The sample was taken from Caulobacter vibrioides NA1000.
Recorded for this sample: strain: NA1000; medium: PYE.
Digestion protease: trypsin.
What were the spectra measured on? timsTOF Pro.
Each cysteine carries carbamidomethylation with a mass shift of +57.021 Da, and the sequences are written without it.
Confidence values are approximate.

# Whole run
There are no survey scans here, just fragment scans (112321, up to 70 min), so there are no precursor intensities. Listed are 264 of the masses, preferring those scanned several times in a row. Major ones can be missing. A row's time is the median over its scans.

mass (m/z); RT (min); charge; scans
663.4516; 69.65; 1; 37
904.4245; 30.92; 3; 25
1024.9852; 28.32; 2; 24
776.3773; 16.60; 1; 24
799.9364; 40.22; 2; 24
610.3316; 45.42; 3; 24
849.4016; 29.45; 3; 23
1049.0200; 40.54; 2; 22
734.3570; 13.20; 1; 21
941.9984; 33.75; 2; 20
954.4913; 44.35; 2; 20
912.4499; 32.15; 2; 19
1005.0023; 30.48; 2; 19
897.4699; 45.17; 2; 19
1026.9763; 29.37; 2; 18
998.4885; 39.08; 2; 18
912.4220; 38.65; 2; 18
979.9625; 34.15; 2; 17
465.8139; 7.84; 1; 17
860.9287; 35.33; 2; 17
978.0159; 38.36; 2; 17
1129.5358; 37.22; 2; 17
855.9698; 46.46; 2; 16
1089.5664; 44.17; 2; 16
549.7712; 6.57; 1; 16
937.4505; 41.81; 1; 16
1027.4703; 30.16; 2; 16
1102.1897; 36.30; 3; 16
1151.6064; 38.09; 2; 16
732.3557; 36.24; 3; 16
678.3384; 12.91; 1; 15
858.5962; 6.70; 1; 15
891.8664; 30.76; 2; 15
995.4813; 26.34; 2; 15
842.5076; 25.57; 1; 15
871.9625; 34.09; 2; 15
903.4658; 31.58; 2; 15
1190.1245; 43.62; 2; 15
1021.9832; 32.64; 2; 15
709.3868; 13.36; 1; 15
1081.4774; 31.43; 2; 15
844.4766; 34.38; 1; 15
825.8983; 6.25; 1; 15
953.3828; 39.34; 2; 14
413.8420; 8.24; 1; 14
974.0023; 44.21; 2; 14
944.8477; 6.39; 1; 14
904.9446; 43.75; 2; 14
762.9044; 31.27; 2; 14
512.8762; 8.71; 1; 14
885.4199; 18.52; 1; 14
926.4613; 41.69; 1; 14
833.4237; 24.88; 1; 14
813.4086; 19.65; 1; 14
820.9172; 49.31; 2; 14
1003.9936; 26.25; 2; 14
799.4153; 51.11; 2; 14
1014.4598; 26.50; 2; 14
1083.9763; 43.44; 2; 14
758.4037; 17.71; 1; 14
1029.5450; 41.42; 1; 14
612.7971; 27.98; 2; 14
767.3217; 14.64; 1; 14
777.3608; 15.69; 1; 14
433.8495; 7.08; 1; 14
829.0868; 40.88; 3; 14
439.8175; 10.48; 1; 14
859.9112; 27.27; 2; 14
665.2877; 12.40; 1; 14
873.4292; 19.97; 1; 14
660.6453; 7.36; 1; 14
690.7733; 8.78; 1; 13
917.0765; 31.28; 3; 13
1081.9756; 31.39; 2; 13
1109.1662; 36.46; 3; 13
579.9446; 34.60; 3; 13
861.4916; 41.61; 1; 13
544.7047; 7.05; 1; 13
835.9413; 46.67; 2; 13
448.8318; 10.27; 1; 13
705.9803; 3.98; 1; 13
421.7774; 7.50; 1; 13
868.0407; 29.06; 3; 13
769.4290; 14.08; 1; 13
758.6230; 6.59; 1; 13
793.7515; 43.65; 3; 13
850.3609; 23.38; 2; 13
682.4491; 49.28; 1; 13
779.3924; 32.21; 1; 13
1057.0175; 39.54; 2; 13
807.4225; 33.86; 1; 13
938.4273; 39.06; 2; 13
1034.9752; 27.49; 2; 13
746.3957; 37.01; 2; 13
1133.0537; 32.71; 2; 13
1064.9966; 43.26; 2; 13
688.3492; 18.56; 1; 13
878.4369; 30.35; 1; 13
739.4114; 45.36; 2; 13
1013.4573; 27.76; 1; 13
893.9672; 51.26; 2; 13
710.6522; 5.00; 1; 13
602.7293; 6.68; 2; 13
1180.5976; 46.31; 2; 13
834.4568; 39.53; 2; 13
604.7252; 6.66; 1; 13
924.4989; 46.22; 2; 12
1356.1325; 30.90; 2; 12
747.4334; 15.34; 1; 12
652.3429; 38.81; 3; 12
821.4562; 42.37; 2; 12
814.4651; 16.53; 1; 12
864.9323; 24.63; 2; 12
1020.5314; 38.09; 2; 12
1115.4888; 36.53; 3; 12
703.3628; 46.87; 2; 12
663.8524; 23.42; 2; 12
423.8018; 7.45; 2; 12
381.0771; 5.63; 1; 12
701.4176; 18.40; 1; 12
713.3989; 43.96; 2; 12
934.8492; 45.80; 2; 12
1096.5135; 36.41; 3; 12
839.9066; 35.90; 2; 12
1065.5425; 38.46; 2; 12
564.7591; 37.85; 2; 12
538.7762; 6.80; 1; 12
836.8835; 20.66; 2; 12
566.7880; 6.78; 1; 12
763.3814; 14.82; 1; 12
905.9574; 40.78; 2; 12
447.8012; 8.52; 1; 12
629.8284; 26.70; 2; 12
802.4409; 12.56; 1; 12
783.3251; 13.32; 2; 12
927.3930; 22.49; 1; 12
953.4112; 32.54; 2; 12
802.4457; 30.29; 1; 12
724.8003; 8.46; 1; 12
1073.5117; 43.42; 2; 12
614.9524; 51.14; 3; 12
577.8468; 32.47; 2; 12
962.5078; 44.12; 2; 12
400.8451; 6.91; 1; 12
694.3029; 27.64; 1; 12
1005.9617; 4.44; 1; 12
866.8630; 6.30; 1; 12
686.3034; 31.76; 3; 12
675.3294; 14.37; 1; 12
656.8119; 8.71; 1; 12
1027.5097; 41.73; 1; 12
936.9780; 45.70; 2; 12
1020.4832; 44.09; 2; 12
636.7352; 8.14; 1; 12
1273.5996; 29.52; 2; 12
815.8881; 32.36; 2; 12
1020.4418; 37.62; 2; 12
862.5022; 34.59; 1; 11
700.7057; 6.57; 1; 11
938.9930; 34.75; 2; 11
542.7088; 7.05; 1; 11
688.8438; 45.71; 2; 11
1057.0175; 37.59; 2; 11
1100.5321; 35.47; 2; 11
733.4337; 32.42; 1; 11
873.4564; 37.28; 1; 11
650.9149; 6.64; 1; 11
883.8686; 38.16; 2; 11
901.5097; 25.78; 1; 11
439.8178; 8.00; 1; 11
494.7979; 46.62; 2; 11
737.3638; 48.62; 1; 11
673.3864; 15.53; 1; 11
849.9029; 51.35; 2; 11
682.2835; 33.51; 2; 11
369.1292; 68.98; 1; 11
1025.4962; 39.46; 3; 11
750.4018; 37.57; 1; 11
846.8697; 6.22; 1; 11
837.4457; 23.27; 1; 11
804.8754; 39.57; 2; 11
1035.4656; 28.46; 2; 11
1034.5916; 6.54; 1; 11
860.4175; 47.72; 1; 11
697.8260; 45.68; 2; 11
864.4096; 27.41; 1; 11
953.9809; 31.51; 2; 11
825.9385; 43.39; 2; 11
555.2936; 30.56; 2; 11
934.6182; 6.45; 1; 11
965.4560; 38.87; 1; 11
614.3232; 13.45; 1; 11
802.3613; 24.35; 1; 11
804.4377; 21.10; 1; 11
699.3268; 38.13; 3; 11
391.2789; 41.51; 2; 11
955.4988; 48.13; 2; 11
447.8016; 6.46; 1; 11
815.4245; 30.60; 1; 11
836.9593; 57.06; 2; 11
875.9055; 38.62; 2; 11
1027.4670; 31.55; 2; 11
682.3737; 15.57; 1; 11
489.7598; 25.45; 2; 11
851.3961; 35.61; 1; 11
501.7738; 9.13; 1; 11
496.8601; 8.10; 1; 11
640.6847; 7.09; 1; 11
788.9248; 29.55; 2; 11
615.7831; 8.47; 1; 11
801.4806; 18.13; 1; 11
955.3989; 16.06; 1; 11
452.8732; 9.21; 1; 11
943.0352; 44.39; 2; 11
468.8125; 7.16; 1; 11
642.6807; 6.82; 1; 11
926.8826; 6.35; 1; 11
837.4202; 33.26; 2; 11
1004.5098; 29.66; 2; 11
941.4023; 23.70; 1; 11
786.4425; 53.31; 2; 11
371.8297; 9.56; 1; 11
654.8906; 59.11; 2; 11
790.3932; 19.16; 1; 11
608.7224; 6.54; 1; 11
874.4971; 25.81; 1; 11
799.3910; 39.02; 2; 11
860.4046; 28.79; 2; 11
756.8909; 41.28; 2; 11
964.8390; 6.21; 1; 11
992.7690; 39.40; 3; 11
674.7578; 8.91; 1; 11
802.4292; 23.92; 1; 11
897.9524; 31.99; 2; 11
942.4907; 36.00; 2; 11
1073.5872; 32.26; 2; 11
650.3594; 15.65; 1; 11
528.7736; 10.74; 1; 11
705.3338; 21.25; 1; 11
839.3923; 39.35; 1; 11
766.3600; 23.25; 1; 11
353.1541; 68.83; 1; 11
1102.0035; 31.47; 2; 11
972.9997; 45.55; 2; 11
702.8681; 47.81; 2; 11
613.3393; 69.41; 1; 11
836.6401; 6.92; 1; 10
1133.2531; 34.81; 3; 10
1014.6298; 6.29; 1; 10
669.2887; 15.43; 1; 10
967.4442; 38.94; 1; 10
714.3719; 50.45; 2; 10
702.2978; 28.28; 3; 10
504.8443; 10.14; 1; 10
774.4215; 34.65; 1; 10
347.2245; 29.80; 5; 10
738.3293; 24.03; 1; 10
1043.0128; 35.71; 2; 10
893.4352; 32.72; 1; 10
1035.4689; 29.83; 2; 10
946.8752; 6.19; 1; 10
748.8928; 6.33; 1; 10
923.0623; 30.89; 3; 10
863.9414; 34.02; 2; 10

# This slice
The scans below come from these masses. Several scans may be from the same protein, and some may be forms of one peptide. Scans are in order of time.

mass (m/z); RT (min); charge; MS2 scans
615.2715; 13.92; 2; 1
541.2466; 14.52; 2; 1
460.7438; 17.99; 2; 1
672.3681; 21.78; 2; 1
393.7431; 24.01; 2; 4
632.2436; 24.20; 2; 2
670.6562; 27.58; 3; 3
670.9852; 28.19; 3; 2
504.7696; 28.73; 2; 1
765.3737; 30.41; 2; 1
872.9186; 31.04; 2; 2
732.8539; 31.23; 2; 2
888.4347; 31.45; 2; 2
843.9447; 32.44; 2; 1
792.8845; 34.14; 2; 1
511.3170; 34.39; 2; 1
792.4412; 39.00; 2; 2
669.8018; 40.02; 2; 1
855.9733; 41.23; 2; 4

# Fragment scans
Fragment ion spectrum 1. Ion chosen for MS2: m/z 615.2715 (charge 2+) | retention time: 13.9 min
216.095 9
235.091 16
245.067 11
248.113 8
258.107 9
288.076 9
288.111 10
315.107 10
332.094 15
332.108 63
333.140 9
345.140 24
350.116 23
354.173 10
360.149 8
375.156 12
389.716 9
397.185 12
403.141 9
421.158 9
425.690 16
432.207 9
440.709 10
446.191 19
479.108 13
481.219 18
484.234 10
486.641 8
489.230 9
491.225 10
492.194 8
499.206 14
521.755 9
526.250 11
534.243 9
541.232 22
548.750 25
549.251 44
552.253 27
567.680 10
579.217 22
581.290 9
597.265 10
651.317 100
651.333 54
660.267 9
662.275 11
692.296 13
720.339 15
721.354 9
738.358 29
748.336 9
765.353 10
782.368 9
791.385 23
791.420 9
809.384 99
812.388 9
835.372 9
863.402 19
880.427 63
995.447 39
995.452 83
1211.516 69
Peak identities: {"y2": 235.091, "y3": 350.116, "y4": 421.158, "y5": 492.194, "y6": 579.217, "b5": 481.219, "b6": 552.253, "b7": 651.317, "b8": 738.358, "b9": 809.384, "b10": 880.427, "b10 2+": 440.709, "b11": 995.452, "b12 2+": 548.750, "y3-H2O": 332.108, "y4-H2O": 403.141, "b3-H2O": 248.113, "b6-H2O": 534.243, "b8-H2O": 720.339, "b9-H2O": 791.385, "b10-NH3": 863.402, "b10-NH3 2+": 432.207, "b11-H2O 2+": 489.230, "AAD internal": 258.107, "SAAD internal": 345.140}
Plausible peptides:
1) GAHSQAVSAADTD | very high, 99%
Source protein: Cytochrome bo(3) ubiquinol oxidase subunit 3 (qoxC, A0A0H3C8B9)

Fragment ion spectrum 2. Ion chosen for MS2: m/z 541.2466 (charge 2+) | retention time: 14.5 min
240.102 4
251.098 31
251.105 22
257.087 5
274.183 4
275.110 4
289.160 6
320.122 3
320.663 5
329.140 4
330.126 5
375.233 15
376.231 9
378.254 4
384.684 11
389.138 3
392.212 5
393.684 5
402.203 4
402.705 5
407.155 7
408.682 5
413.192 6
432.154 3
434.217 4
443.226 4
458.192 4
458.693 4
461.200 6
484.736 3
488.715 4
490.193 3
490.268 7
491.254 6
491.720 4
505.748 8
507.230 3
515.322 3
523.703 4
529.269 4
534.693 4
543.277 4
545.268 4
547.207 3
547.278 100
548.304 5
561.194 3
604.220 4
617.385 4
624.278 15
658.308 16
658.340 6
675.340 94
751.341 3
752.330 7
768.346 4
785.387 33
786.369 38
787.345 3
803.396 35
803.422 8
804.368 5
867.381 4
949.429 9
Peak identities: {"y2": 274.183, "y3": 375.233, "y4": 490.268, "y5": 547.278, "y6": 675.340, "y7": 803.396, "y7 2+": 402.203, "b3": 407.155, "y5-H2O": 529.269, "y6-NH3": 658.308, "y7-H2O": 785.387, "y7-NH3": 786.369, "y7-NH3 2+": 393.684, "y8-NH3": 949.429, "b3-H2O": 389.138, "a2": 251.105}
Plausible peptides:
1) DYQQGDTVR | very high, 99%
Source protein: Heme exporter protein C (ccmC, A0A0H3CD74)

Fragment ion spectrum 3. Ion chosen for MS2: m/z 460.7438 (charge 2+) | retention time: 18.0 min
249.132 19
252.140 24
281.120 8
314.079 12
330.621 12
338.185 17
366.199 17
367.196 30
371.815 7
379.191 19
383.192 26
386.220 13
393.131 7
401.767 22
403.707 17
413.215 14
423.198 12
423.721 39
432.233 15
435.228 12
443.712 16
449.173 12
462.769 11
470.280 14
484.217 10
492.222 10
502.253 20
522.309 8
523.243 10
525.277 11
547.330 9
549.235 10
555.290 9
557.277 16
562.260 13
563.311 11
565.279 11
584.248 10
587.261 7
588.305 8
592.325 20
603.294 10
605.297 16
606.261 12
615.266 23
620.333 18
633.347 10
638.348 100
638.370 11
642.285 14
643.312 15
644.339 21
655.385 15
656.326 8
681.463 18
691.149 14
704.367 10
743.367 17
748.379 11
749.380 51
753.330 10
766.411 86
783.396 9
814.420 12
Peak identities: {"y3": 367.196, "y6": 638.348, "y7": 766.411, "y8 2+": 432.233, "y5-H2O": 563.311, "y6-H2O": 620.333, "y7-NH3": 749.380, "y8-NH3 2+": 423.721, "b5-H2O": 423.198}
Plausible peptides:
1) GPQGTLYGK | high, 95%
Source protein: TonB-dependent receptor (CCNA_00185, A0A0H3C662)

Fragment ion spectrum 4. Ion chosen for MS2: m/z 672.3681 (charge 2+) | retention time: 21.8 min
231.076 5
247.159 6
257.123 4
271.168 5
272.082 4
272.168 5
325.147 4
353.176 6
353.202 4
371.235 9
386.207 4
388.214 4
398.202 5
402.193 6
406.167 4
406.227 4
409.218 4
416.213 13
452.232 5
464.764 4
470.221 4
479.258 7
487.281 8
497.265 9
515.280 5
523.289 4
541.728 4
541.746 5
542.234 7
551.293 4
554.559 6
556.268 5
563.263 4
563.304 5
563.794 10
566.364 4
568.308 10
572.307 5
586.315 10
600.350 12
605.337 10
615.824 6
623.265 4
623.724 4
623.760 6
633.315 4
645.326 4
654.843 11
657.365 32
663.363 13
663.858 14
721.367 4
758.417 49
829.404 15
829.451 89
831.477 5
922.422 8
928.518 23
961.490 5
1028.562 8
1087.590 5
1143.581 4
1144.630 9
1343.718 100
Peak identities: {"y2": 272.168, "y3": 371.235, "y5": 600.350, "y6": 657.365, "y7": 758.417, "y8": 829.451, "y9": 928.518, "y9 2+": 464.764, "y12 2+": 572.307, "y13 2+": 615.824, "b5": 416.213, "b6": 515.280, "b7": 586.315, "y8-H2O 2+": 406.227, "y12-H2O 2+": 563.304, "y12-NH3 2+": 563.794, "b5-H2O": 398.202, "b6-H2O": 497.265, "b7-H2O": 568.308, "parent-H2O 2+": 663.363, "parent-NH3 2+": 663.858, "parent": 1343.718}
Plausible peptides:
1) LSGGTVATGTQVPR | very high, 99%
Source protein: TonB-dependent receptor (CCNA_00185, A0A0H3C662)

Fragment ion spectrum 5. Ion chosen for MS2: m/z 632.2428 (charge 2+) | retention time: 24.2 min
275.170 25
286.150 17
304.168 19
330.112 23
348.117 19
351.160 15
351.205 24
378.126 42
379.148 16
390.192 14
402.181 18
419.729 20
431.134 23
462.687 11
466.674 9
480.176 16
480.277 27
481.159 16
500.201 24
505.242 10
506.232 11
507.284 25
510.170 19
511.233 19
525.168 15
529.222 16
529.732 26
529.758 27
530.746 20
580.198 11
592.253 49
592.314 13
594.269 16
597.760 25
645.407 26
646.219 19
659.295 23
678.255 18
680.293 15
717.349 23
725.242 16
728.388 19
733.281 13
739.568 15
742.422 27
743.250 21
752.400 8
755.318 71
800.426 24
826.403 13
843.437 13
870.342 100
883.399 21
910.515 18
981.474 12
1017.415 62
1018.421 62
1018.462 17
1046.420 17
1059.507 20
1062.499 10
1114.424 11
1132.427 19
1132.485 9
Peak identities: {"y2": 275.170, "y3": 390.192, "y5": 592.253, "y6": 755.318, "y7": 870.342, "y8": 1017.415, "y9": 1132.427, "y8-H2O 2+": 500.201, "y9-H2O": 1114.424, "DFD internal": 378.126, "y8 M+1": 1018.421}
Plausible peptides:
1) MDFDYSDDQK | very high, 99%
Source protein: Acyl-CoA dehydrogenase, short-chain specific (CCNA_02564, A0A0H3CA38)

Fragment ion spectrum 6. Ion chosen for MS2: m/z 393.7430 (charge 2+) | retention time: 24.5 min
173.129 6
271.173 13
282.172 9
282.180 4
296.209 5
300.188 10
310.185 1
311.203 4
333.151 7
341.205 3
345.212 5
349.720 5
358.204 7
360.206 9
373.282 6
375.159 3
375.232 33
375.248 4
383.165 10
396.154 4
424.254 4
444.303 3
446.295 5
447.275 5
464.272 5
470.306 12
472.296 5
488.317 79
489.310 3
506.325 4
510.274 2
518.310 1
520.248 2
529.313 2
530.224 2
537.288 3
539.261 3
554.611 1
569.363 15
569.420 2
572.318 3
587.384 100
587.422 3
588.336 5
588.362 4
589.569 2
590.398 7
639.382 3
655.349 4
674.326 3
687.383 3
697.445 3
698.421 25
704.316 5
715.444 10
Peak identities: {"y3": 375.232, "y4": 488.317, "y5": 587.384, "y6": 715.444, "y3-NH3": 358.204, "y4-H2O": 470.306, "y6-H2O": 697.445, "y6-NH3": 698.421, "y6-NH3 2+": 349.720, "a3": 271.173}
Plausible peptides:
1) AQVISIR | high, 95%
Source protein: TonB-dependent receptor (CCNA_01830, A0A0H3CAE7)

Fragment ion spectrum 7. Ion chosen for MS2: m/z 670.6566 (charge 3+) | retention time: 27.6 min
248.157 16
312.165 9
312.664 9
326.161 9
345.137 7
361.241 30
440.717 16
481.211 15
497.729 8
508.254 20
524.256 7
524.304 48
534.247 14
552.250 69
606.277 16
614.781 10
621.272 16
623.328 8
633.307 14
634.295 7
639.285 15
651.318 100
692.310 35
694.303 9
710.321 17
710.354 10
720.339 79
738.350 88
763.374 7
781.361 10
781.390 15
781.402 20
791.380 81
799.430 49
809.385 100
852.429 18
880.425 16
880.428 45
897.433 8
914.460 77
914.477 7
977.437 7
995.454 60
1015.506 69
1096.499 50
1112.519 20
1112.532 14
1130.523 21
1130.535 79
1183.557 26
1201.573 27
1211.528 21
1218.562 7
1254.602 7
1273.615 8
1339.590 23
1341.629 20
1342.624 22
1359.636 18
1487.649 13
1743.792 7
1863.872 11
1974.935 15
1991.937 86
Compared with scan 1, this peptide measures about 780.42 Da heavier. Recurring here: scan 1's b5, b6, b7, b8, b9, b10, b10 2+ and b11. Moved by the same mass: scan 1's y2 to 1015.506 (y8 here), y3 to 1130.535 (y9 here), y4 to 1201.573 (y10 here), y6 to 1359.636 (y12 here).
Peak identities: {"y2": 248.157, "y3": 361.241, "y4": 524.304, "y6": 799.430, "y7": 914.460, "y8": 1015.506, "y8 2+": 508.254, "y9": 1130.535, "y10": 1201.573, "y12": 1359.636, "b5": 481.211, "b6": 552.250, "b7": 651.318, "b7 2+": 326.161, "b8": 738.350, "b9": 809.385, "b10": 880.428, "b10 2+": 440.717, "b11": 995.454, "b12": 1096.499, "b13": 1211.528, "b13 2+": 606.277, "b14": 1339.590, "b18": 1863.872, "y7-NH3": 897.433, "y9-H2O": 1112.532, "y10-H2O": 1183.557, "y11-H2O": 1254.602, "y12-H2O": 1341.629, "y12-NH3": 1342.624, "b6-H2O": 534.247, "b7-H2O": 633.307, "b7-NH3": 634.295, "b8-H2O": 720.339, "b9-H2O": 791.380, "b11-H2O": 977.437, "a6": 524.256, "a7": 623.328, "a8": 710.354, "a9": 781.390, "a10": 852.429, "TDQ internal": 345.137}
Plausible peptides:
1) GAHSQAVSAADTDQFYLTK | very high, 99%
Source protein: Cytochrome bo(3) ubiquinol oxidase subunit 3 (qoxC, A0A0H3C8B9)

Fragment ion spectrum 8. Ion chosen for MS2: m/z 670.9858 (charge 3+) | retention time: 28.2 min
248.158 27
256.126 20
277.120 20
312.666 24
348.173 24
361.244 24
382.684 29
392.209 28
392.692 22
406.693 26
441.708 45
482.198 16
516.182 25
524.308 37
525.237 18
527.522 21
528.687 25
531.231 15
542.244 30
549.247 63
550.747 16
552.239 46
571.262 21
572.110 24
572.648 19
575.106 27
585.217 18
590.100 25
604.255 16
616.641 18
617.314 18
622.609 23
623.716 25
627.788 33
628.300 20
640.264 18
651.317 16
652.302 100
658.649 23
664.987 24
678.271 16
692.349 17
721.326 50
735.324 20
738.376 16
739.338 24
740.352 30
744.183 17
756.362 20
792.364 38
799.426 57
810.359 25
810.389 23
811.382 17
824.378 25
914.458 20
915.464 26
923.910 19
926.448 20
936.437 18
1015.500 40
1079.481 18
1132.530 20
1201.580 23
Compared with scan 7, this peptide measures about 0.99 Da heavier. The peaks in common include that scan's y2, y3, y4, y6, y7, y8 and y10. Shifted by that mass: scan 7's b5 to 482.198, b7 to 652.302, b8 to 739.338, b9 to 810.389.
Peak identities: {"y2": 248.158, "y3": 361.244, "y4": 524.308, "y6": 799.426, "y7": 914.458, "y8": 1015.500, "y10": 1201.580, "b5": 482.198, "b6 2+": 277.120, "b7": 652.302, "b8": 739.338, "b9": 810.389, "b12 2+": 549.247, "y11-NH3 2+": 628.300, "y14-H2O 2+": 756.362, "b8-H2O": 721.326, "b9-H2O": 792.364, "b12-H2O": 1079.481, "b15-H2O 2+": 735.324, "b18-H2O 2+": 923.910, "parent-H2O 3+": 664.987}
Plausible peptides:
1) GAHSQ[+0.9840]AVSAADTDQFYLTK | high, 90%
Source protein: Cytochrome bo(3) ubiquinol oxidase subunit 3 (qoxC, A0A0H3C8B9)

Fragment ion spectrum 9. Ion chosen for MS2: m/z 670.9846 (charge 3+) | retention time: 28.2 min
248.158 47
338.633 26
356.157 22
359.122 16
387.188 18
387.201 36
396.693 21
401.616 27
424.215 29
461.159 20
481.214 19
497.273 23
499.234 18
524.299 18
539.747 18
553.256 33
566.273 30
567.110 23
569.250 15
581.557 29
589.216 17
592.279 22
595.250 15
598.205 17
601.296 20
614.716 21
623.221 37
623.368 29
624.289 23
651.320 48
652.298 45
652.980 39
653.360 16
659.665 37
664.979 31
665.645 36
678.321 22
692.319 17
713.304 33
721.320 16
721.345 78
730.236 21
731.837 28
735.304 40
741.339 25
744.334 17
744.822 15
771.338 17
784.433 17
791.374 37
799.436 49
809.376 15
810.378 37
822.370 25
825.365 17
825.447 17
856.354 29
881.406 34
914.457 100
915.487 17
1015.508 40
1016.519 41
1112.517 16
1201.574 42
Peak identities: {"y2": 248.158, "y4": 524.299, "y6": 799.436, "y7": 914.457, "y8": 1015.508, "y10": 1201.574, "y10 2+": 601.296, "b5": 481.214, "b7": 651.320, "b9": 809.376, "b16 2+": 825.365, "y5-H2O": 653.360, "y9-H2O": 1112.517, "y10-H2O 2+": 592.279, "y13-NH3 2+": 721.345, "b8-NH3": 721.320, "b9-H2O": 791.374, "b9-NH3 2+": 396.693, "b12-H2O 2+": 539.747, "b15-NH3 2+": 735.304, "parent-NH3 3+": 664.979, "b9 M+1": 810.378, "y8 M+1": 1016.519}
Plausible peptides:
1) GAHSQAVSAADTDQFYLTK picked at isotope +1 | low, 45%
2) GAHSQ[+0.9840]AVSAADTDQFYLTK | very low, 20%
3) something else | very low, 35%
Either deamidation, or the instrument picked a heavier isotope.
Source protein: Cytochrome bo(3) ubiquinol oxidase subunit 3 (qoxC, A0A0H3C8B9), if the peptide is right

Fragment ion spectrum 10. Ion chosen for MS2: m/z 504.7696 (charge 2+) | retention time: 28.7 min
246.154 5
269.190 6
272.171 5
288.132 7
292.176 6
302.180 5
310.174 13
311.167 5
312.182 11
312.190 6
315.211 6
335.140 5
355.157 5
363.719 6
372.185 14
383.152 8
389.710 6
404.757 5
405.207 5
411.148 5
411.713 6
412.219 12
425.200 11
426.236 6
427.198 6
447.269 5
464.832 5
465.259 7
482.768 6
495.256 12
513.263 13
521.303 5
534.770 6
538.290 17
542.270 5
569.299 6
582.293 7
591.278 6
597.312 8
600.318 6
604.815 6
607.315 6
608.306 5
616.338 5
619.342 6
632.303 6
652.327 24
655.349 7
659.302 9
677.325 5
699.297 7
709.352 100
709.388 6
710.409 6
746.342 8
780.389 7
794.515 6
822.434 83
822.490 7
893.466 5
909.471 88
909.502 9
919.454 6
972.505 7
Peak identities: {"y2": 310.174, "y3": 425.200, "y4": 538.290, "y5": 652.327, "y6": 709.352, "y7": 822.434, "y8": 909.471, "SLGN internal": 372.185}
Plausible peptides:
1) VSLGNLDYK | very high, 99%
Source protein: TonB-dependent receptor (CCNA_00185, A0A0H3C662)

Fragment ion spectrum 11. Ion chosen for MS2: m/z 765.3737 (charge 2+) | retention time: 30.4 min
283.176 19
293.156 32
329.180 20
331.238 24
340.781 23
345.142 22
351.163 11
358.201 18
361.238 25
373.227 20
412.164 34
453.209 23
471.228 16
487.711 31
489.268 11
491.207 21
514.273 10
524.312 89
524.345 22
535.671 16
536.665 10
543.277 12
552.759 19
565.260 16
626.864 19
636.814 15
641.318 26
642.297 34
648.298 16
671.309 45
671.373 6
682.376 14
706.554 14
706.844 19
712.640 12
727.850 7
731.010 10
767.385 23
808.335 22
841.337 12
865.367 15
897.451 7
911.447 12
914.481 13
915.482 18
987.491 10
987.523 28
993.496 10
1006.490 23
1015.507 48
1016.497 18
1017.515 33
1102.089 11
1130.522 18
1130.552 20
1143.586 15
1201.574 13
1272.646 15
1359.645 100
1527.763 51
Compared with scan 7, the neutral mass is about 480.22 Da lighter. The peaks in common include that scan's y3, y4, y8, y9, y10 and y12.
Peak identities: {"y3": 361.238, "y4": 524.312, "y5": 671.373, "y8": 1015.507, "y9": 1130.522, "y10": 1201.574, "y11 2+": 636.814, "y12": 1359.645, "b4": 329.180, "y7-NH3": 897.451, "y12-H2O 2+": 671.309, "TDQ internal": 345.142}
Plausible peptides:
1) AVSAADTDQFYLTK | very high, 99%
Source protein: Cytochrome bo(3) ubiquinol oxidase subunit 3 (qoxC, A0A0H3C8B9)

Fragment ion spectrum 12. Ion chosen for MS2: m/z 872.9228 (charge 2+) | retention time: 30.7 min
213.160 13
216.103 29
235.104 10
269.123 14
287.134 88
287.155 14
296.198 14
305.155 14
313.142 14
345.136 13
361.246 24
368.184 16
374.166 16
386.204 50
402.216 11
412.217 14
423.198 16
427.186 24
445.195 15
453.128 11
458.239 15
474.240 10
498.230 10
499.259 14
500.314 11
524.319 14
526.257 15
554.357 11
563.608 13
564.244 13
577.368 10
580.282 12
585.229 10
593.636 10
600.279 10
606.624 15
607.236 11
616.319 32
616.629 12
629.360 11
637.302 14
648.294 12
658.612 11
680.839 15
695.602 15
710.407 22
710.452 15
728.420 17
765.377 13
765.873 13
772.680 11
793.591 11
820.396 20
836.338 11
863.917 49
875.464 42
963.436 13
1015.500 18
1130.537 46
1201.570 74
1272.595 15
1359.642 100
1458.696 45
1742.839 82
Against scan 11, this peptide measures about 215.10 Da heavier. Recurring here: scan 11's y3, y8, y9, y10 and y12.
Peak identities: {"y3": 361.246, "y8": 1015.500, "y9": 1130.537, "y10": 1201.570, "y11": 1272.595, "y12": 1359.642, "y13": 1458.696, "y14 2+": 765.377, "b3": 287.134, "b4": 386.204, "y8-H2O 2+": 499.259, "y15-H2O 2+": 820.396, "b3-H2O": 269.123, "b6-H2O": 526.257, "parent-H2O 2+": 863.917, "y14 2+ M+1": 765.873}
Plausible peptides:
1) SQAVSAADTDQFYLTK | very high, 99%
Source protein: Cytochrome bo(3) ubiquinol oxidase subunit 3 (qoxC, A0A0H3C8B9)

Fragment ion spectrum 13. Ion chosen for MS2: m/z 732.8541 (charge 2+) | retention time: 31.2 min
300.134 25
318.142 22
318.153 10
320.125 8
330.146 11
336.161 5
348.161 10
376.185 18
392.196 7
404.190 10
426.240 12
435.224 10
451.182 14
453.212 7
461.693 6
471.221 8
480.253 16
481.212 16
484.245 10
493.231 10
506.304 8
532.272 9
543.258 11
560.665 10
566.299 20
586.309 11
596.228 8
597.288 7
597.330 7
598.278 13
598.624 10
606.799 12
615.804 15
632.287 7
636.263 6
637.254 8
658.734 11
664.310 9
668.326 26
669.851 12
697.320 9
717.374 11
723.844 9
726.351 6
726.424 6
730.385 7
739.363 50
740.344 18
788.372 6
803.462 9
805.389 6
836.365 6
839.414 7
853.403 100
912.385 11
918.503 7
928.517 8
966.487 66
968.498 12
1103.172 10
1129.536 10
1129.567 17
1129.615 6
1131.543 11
Peak identities: {"y5": 597.288, "y6": 668.326, "y7": 739.363, "y8": 853.403, "y9": 966.487, "y10": 1129.567, "y11 2+": 615.804, "b3": 336.161, "b6": 726.351, "y8-NH3": 836.365, "y11-H2O 2+": 606.799, "b3-H2O": 318.142, "b4-H2O": 481.212, "parent-H2O 2+": 723.844, "AYTD internal": 451.182}
Plausible peptides:
1) FSTYLNAAYTDAK | very high, 99%
Source protein: TonB-dependent receptor (CCNA_00185, A0A0H3C662)

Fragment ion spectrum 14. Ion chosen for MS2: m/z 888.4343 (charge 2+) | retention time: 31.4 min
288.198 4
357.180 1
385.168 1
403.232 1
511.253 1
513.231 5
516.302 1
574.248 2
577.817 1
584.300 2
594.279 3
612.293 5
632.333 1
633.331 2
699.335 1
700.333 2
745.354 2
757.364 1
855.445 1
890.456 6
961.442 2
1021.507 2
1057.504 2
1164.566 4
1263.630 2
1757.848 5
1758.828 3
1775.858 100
Peak identities: {"y2": 288.198, "y3": 403.232, "y6": 632.333, "y12": 1164.566, "y13": 1263.630, "b4": 385.168, "b5": 513.231, "b6": 612.293, "b7": 699.335, "b11": 1057.504, "b6-H2O": 594.279, "a6": 584.300, "parent": 1775.858}
Plausible peptides:
1) TPDAQVSGMGLSGTADLR | high, 90%
Source protein: TonB-dependent receptor (CCNA_01830, A0A0H3CAE7)

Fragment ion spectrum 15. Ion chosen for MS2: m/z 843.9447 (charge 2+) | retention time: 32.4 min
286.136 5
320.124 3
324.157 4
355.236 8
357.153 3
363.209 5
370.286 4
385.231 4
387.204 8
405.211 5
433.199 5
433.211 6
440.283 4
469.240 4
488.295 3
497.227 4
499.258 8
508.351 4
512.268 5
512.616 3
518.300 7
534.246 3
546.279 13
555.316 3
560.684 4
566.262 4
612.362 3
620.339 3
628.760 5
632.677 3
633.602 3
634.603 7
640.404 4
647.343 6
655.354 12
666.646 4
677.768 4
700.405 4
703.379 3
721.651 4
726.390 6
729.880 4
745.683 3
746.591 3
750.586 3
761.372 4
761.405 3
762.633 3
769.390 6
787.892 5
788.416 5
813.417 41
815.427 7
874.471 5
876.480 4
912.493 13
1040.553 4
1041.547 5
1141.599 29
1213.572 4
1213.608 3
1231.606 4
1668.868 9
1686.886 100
Peak identities: {"y4": 499.258, "y6": 655.354, "y7": 726.390, "y8": 813.417, "y9": 912.493, "y10": 1040.553, "y11": 1141.599, "y14 2+": 729.880, "b3": 286.136, "b4": 433.211, "b6": 647.343, "b8": 874.471, "y10-NH3 2+": 512.268, "parent": 1686.886, "DGF internal": 320.124}
Plausible peptides:
1) LDGFITQVSAGVNHTK | very high, 99%
Source protein: TonB-dependent receptor (CCNA_01830, A0A0H3CAE7)

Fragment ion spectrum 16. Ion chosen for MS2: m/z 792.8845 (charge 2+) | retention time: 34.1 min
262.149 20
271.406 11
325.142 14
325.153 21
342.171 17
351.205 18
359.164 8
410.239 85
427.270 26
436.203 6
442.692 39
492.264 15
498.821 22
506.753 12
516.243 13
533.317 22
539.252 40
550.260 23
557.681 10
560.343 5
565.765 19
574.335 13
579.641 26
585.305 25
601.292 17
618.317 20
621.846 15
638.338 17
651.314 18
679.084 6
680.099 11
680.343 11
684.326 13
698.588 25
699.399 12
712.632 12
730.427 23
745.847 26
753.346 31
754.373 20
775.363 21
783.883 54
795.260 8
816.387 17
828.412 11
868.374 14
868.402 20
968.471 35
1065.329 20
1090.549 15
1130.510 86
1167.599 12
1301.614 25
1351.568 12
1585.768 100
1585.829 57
Peak identities: {"y2": 262.149, "y4": 539.252, "y5": 638.338, "y6": 753.346, "y7": 868.374, "y9": 1130.510, "y9 2+": 565.765, "b4": 342.171, "b6": 618.317, "y3-NH3": 359.164, "b4-NH3": 325.153, "b6-NH3": 601.292, "parent-H2O 2+": 783.883}
Plausible peptides:
1) QGVGIYVDDVYNSR | very high, 99%
Source protein: TonB-dependent receptor (CCNA_00185, A0A0H3C662)

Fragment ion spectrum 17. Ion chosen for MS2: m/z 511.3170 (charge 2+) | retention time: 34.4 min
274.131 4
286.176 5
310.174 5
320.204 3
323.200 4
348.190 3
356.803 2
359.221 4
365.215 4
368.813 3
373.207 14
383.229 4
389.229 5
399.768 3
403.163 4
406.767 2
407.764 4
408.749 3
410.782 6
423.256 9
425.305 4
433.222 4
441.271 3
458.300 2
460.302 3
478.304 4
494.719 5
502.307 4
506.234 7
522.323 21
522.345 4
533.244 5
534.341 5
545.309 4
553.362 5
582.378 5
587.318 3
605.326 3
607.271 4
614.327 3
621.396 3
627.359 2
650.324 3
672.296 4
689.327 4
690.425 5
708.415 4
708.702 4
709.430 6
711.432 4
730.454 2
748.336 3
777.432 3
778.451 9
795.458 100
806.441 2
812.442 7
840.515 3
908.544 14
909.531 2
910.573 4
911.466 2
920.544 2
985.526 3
Peak identities: {"y2": 310.174, "y3": 423.256, "y4": 522.323, "y5": 621.396, "y6": 708.415, "y7": 795.458, "y8": 908.544, "y6-H2O": 690.425, "y7-H2O": 777.432, "y7-H2O 2+": 389.229, "b4-H2O": 383.229, "parent-H2O 2+": 502.307, "SVV internal": 286.176, "SSVV internal": 373.207}
Plausible peptides:
1) LLSSVVIYK | very high, 99%
Source protein: TonB-dependent receptor (CCNA_01830, A0A0H3CAE7)

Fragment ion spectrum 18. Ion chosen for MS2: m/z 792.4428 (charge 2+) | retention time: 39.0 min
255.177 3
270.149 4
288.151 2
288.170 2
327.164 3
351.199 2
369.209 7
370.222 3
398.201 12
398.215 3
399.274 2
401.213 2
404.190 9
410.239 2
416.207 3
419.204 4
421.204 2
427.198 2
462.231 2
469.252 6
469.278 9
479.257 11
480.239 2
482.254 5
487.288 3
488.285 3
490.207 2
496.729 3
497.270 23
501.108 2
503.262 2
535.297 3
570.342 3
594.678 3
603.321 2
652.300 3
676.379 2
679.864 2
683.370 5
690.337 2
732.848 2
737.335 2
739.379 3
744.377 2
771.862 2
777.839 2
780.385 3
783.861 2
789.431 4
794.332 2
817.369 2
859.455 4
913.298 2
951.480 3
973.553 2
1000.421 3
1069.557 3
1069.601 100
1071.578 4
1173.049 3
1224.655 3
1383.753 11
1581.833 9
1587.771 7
Peak identities: {"y4": 404.190, "y5": 503.262, "y9": 859.455, "y11": 1069.601, "y11 2+": 535.297, "y14": 1383.753, "b4": 416.207, "y14-H2O 2+": 683.370, "b4-H2O": 398.201, "b5-H2O": 497.270}
Plausible peptides:
1) TVQSVPLAVSVVGGDR | moderate, 80%
2) something else | very low, 20%
Source protein: TonB-dependent receptor (CCNA_00185, A0A0H3C662), if the peptide is right

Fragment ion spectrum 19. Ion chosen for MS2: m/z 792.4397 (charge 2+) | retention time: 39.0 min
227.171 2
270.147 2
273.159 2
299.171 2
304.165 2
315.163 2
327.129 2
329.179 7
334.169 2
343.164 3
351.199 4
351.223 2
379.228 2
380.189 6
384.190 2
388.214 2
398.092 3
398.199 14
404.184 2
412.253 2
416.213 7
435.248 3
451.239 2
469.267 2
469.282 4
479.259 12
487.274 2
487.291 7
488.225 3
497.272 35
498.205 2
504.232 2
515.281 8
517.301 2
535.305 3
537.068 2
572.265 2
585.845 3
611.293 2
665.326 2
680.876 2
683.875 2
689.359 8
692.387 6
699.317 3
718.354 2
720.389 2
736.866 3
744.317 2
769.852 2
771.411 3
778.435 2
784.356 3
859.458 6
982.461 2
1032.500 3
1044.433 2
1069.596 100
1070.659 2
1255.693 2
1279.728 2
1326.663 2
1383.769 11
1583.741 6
Peak identities: {"y4": 404.184, "y7": 689.359, "y9": 859.458, "y11": 1069.596, "y11 2+": 535.305, "y13": 1255.693, "y14": 1383.769, "y14 2+": 692.387, "b3": 329.179, "b4": 416.213, "b5": 515.281, "y8-NH3": 771.411, "y14-NH3 2+": 683.875, "b4-H2O": 398.199, "b5-H2O": 497.272, "b8-H2O": 778.435, "VQS internal": 315.163}
Plausible peptides:
1) TVQSVPLAVSVVGGDR | high, 90%
Source protein: TonB-dependent receptor (CCNA_00185, A0A0H3C662)

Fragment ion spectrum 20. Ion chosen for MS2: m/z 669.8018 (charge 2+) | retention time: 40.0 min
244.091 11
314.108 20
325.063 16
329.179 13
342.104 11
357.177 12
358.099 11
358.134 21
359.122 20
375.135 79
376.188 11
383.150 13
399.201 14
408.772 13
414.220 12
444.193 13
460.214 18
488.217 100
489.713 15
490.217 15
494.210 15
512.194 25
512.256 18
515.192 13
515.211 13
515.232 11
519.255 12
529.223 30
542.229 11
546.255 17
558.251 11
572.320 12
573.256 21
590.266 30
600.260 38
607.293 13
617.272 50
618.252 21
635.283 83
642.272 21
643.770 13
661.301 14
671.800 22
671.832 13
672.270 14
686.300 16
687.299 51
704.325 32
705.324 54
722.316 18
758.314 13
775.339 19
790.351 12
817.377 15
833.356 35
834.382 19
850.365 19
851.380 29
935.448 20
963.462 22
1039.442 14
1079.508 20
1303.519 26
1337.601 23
Peak identities: {"y5": 546.255, "y7": 704.325, "y8": 851.380, "b3": 375.135, "b4": 488.217, "b5": 635.283, "b6": 722.316, "b8": 850.365, "b9": 963.462, "y2-H2O": 244.091, "y3-H2O": 358.134, "y3-NH3": 359.122, "y5-NH3": 529.223, "y6-NH3": 600.260, "y7-H2O": 686.300, "y7-NH3": 687.299, "b5-H2O": 617.272, "b5-NH3": 618.252, "b7-H2O": 775.339, "b8-NH3": 833.356, "a5": 607.293, "parent-NH3 2+": 661.301, "SAGL internal": 329.179, "DQL internal": 357.177, "GLNN internal": 399.201}
Plausible peptides:
1) MDQLFSAGLNNE | very high, 99%
Source protein: TonB-dependent receptor (CCNA_01830, A0A0H3CAE7)

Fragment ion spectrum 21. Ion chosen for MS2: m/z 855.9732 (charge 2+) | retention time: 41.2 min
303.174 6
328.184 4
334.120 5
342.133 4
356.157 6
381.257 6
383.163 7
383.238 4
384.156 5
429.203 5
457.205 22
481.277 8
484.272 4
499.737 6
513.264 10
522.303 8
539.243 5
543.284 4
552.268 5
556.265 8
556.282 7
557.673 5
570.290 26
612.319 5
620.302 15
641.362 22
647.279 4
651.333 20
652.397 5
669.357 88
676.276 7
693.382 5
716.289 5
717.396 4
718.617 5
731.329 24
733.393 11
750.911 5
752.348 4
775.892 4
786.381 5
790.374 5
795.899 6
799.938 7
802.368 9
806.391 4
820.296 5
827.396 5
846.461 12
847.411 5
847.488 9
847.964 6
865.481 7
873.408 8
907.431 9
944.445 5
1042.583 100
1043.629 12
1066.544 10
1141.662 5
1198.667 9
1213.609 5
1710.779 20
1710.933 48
Peak identities: {"y3": 303.174, "y6": 620.302, "y7": 733.393, "y8": 846.461, "y10": 1042.583, "y11": 1141.662, "y12": 1198.667, "b3": 328.184, "b5": 513.264, "b6": 570.290, "b7": 669.357, "b9": 865.481, "b6-H2O": 552.268, "b7-H2O": 651.333, "a7": 641.362, "parent": 1710.933}
Plausible peptides:
1) VIDGQGVPVLLTDTGAR | very high, 99%
Source protein: TonB-dependent receptor (CCNA_00185, A0A0H3C662)

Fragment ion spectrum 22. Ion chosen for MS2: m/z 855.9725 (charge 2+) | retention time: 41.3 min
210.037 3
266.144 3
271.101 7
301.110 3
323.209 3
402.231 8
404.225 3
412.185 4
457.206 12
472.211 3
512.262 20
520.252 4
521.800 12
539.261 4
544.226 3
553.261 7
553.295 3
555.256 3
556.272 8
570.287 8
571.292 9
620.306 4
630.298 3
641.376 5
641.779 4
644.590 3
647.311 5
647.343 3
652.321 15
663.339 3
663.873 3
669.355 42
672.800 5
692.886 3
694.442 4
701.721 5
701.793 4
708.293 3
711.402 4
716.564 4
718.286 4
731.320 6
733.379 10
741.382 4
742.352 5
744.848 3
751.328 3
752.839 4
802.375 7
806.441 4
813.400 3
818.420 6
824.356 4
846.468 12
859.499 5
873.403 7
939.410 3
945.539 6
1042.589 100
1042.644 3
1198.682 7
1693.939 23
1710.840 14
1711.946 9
The same precursor as scan 21 and at about the same time. Recurring here: that scan's b6, b7, y6, y7, y8, y10 and y12.
Peak identities: {"y4": 404.225, "y6": 620.306, "y7": 733.379, "y8": 846.468, "y9": 945.539, "y10": 1042.589, "y10 2+": 521.800, "y12": 1198.682, "y13 2+": 663.873, "y16 2+": 806.441, "b6": 570.287, "b7": 669.355, "y15-NH3 2+": 741.382, "b6-NH3": 553.261, "b7-NH3": 652.321}
Plausible peptides:
1) VIDGQGVPVLLTDTGAR | very high, 99%
Source protein: TonB-dependent receptor (CCNA_00185, A0A0H3C662)

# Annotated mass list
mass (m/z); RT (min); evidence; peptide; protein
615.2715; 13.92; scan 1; GAHSQAVSAADTD; qoxC
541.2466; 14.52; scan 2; DYQQGDTVR; ccmC
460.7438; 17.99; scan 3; GPQGTLYGK; TonB-dependent receptor (A0A0H3C662)
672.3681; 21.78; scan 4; LSGGTVATGTQVPR; TonB-dependent receptor (A0A0H3C662)
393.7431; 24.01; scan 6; AQVISIR; TonB-dependent receptor (A0A0H3CAE7)
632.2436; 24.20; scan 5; MDFDYSDDQK; Acyl-CoA dehydrogenase, short-chain specific (A0A0H3CA38)
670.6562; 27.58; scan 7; GAHSQAVSAADTDQFYLTK; qoxC
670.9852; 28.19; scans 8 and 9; GAHSQ[+0.9840]AVSAADTDQFYLTK; qoxC
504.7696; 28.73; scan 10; VSLGNLDYK; TonB-dependent receptor (A0A0H3C662)
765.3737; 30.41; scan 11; AVSAADTDQFYLTK; qoxC
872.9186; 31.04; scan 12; SQAVSAADTDQFYLTK; qoxC
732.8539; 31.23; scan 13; FSTYLNAAYTDAK; TonB-dependent receptor (A0A0H3C662)
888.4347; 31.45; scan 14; TPDAQVSGMGLSGTADLR; TonB-dependent receptor (A0A0H3CAE7)
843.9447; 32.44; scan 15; LDGFITQVSAGVNHTK; TonB-dependent receptor (A0A0H3CAE7)
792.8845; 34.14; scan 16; QGVGIYVDDVYNSR; TonB-dependent receptor (A0A0H3C662)
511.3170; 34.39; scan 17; LLSSVVIYK; TonB-dependent receptor (A0A0H3CAE7)
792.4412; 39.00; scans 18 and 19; TVQSVPLAVSVVGGDR; TonB-dependent receptor (A0A0H3C662)
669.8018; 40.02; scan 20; MDQLFSAGLNNE; TonB-dependent receptor (A0A0H3CAE7)
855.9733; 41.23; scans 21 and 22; VIDGQGVPVLLTDTGAR; TonB-dependent receptor (A0A0H3C662)

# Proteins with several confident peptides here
- Scans 1, 7, 8, 11 and 12: 4 peptides of Cytochrome bo(3) ubiquinol oxidase subunit 3 (qoxC, A0A0H3C8B9). These scans cover residues 2-20 of its 208 residues. Scan 9 may belong here too.
- Scans 3, 4, 10, 13, 16, 19, 21 and 22: 7 peptides of TonB-dependent receptor (CCNA_00185, A0A0H3C662). These scans cover residues 86-101, 150-163, 182-190, 214-222, 507-523, 668-680 and 693-706 of its 841 residues. Scan 18 may belong here too.
- Scans 6, 14, 15, 17 and 20: 5 peptides of TonB-dependent receptor (CCNA_01830, A0A0H3CAE7). These scans cover residues 112-118, 152-178, 365-376 and 489-504 of its 953 residues.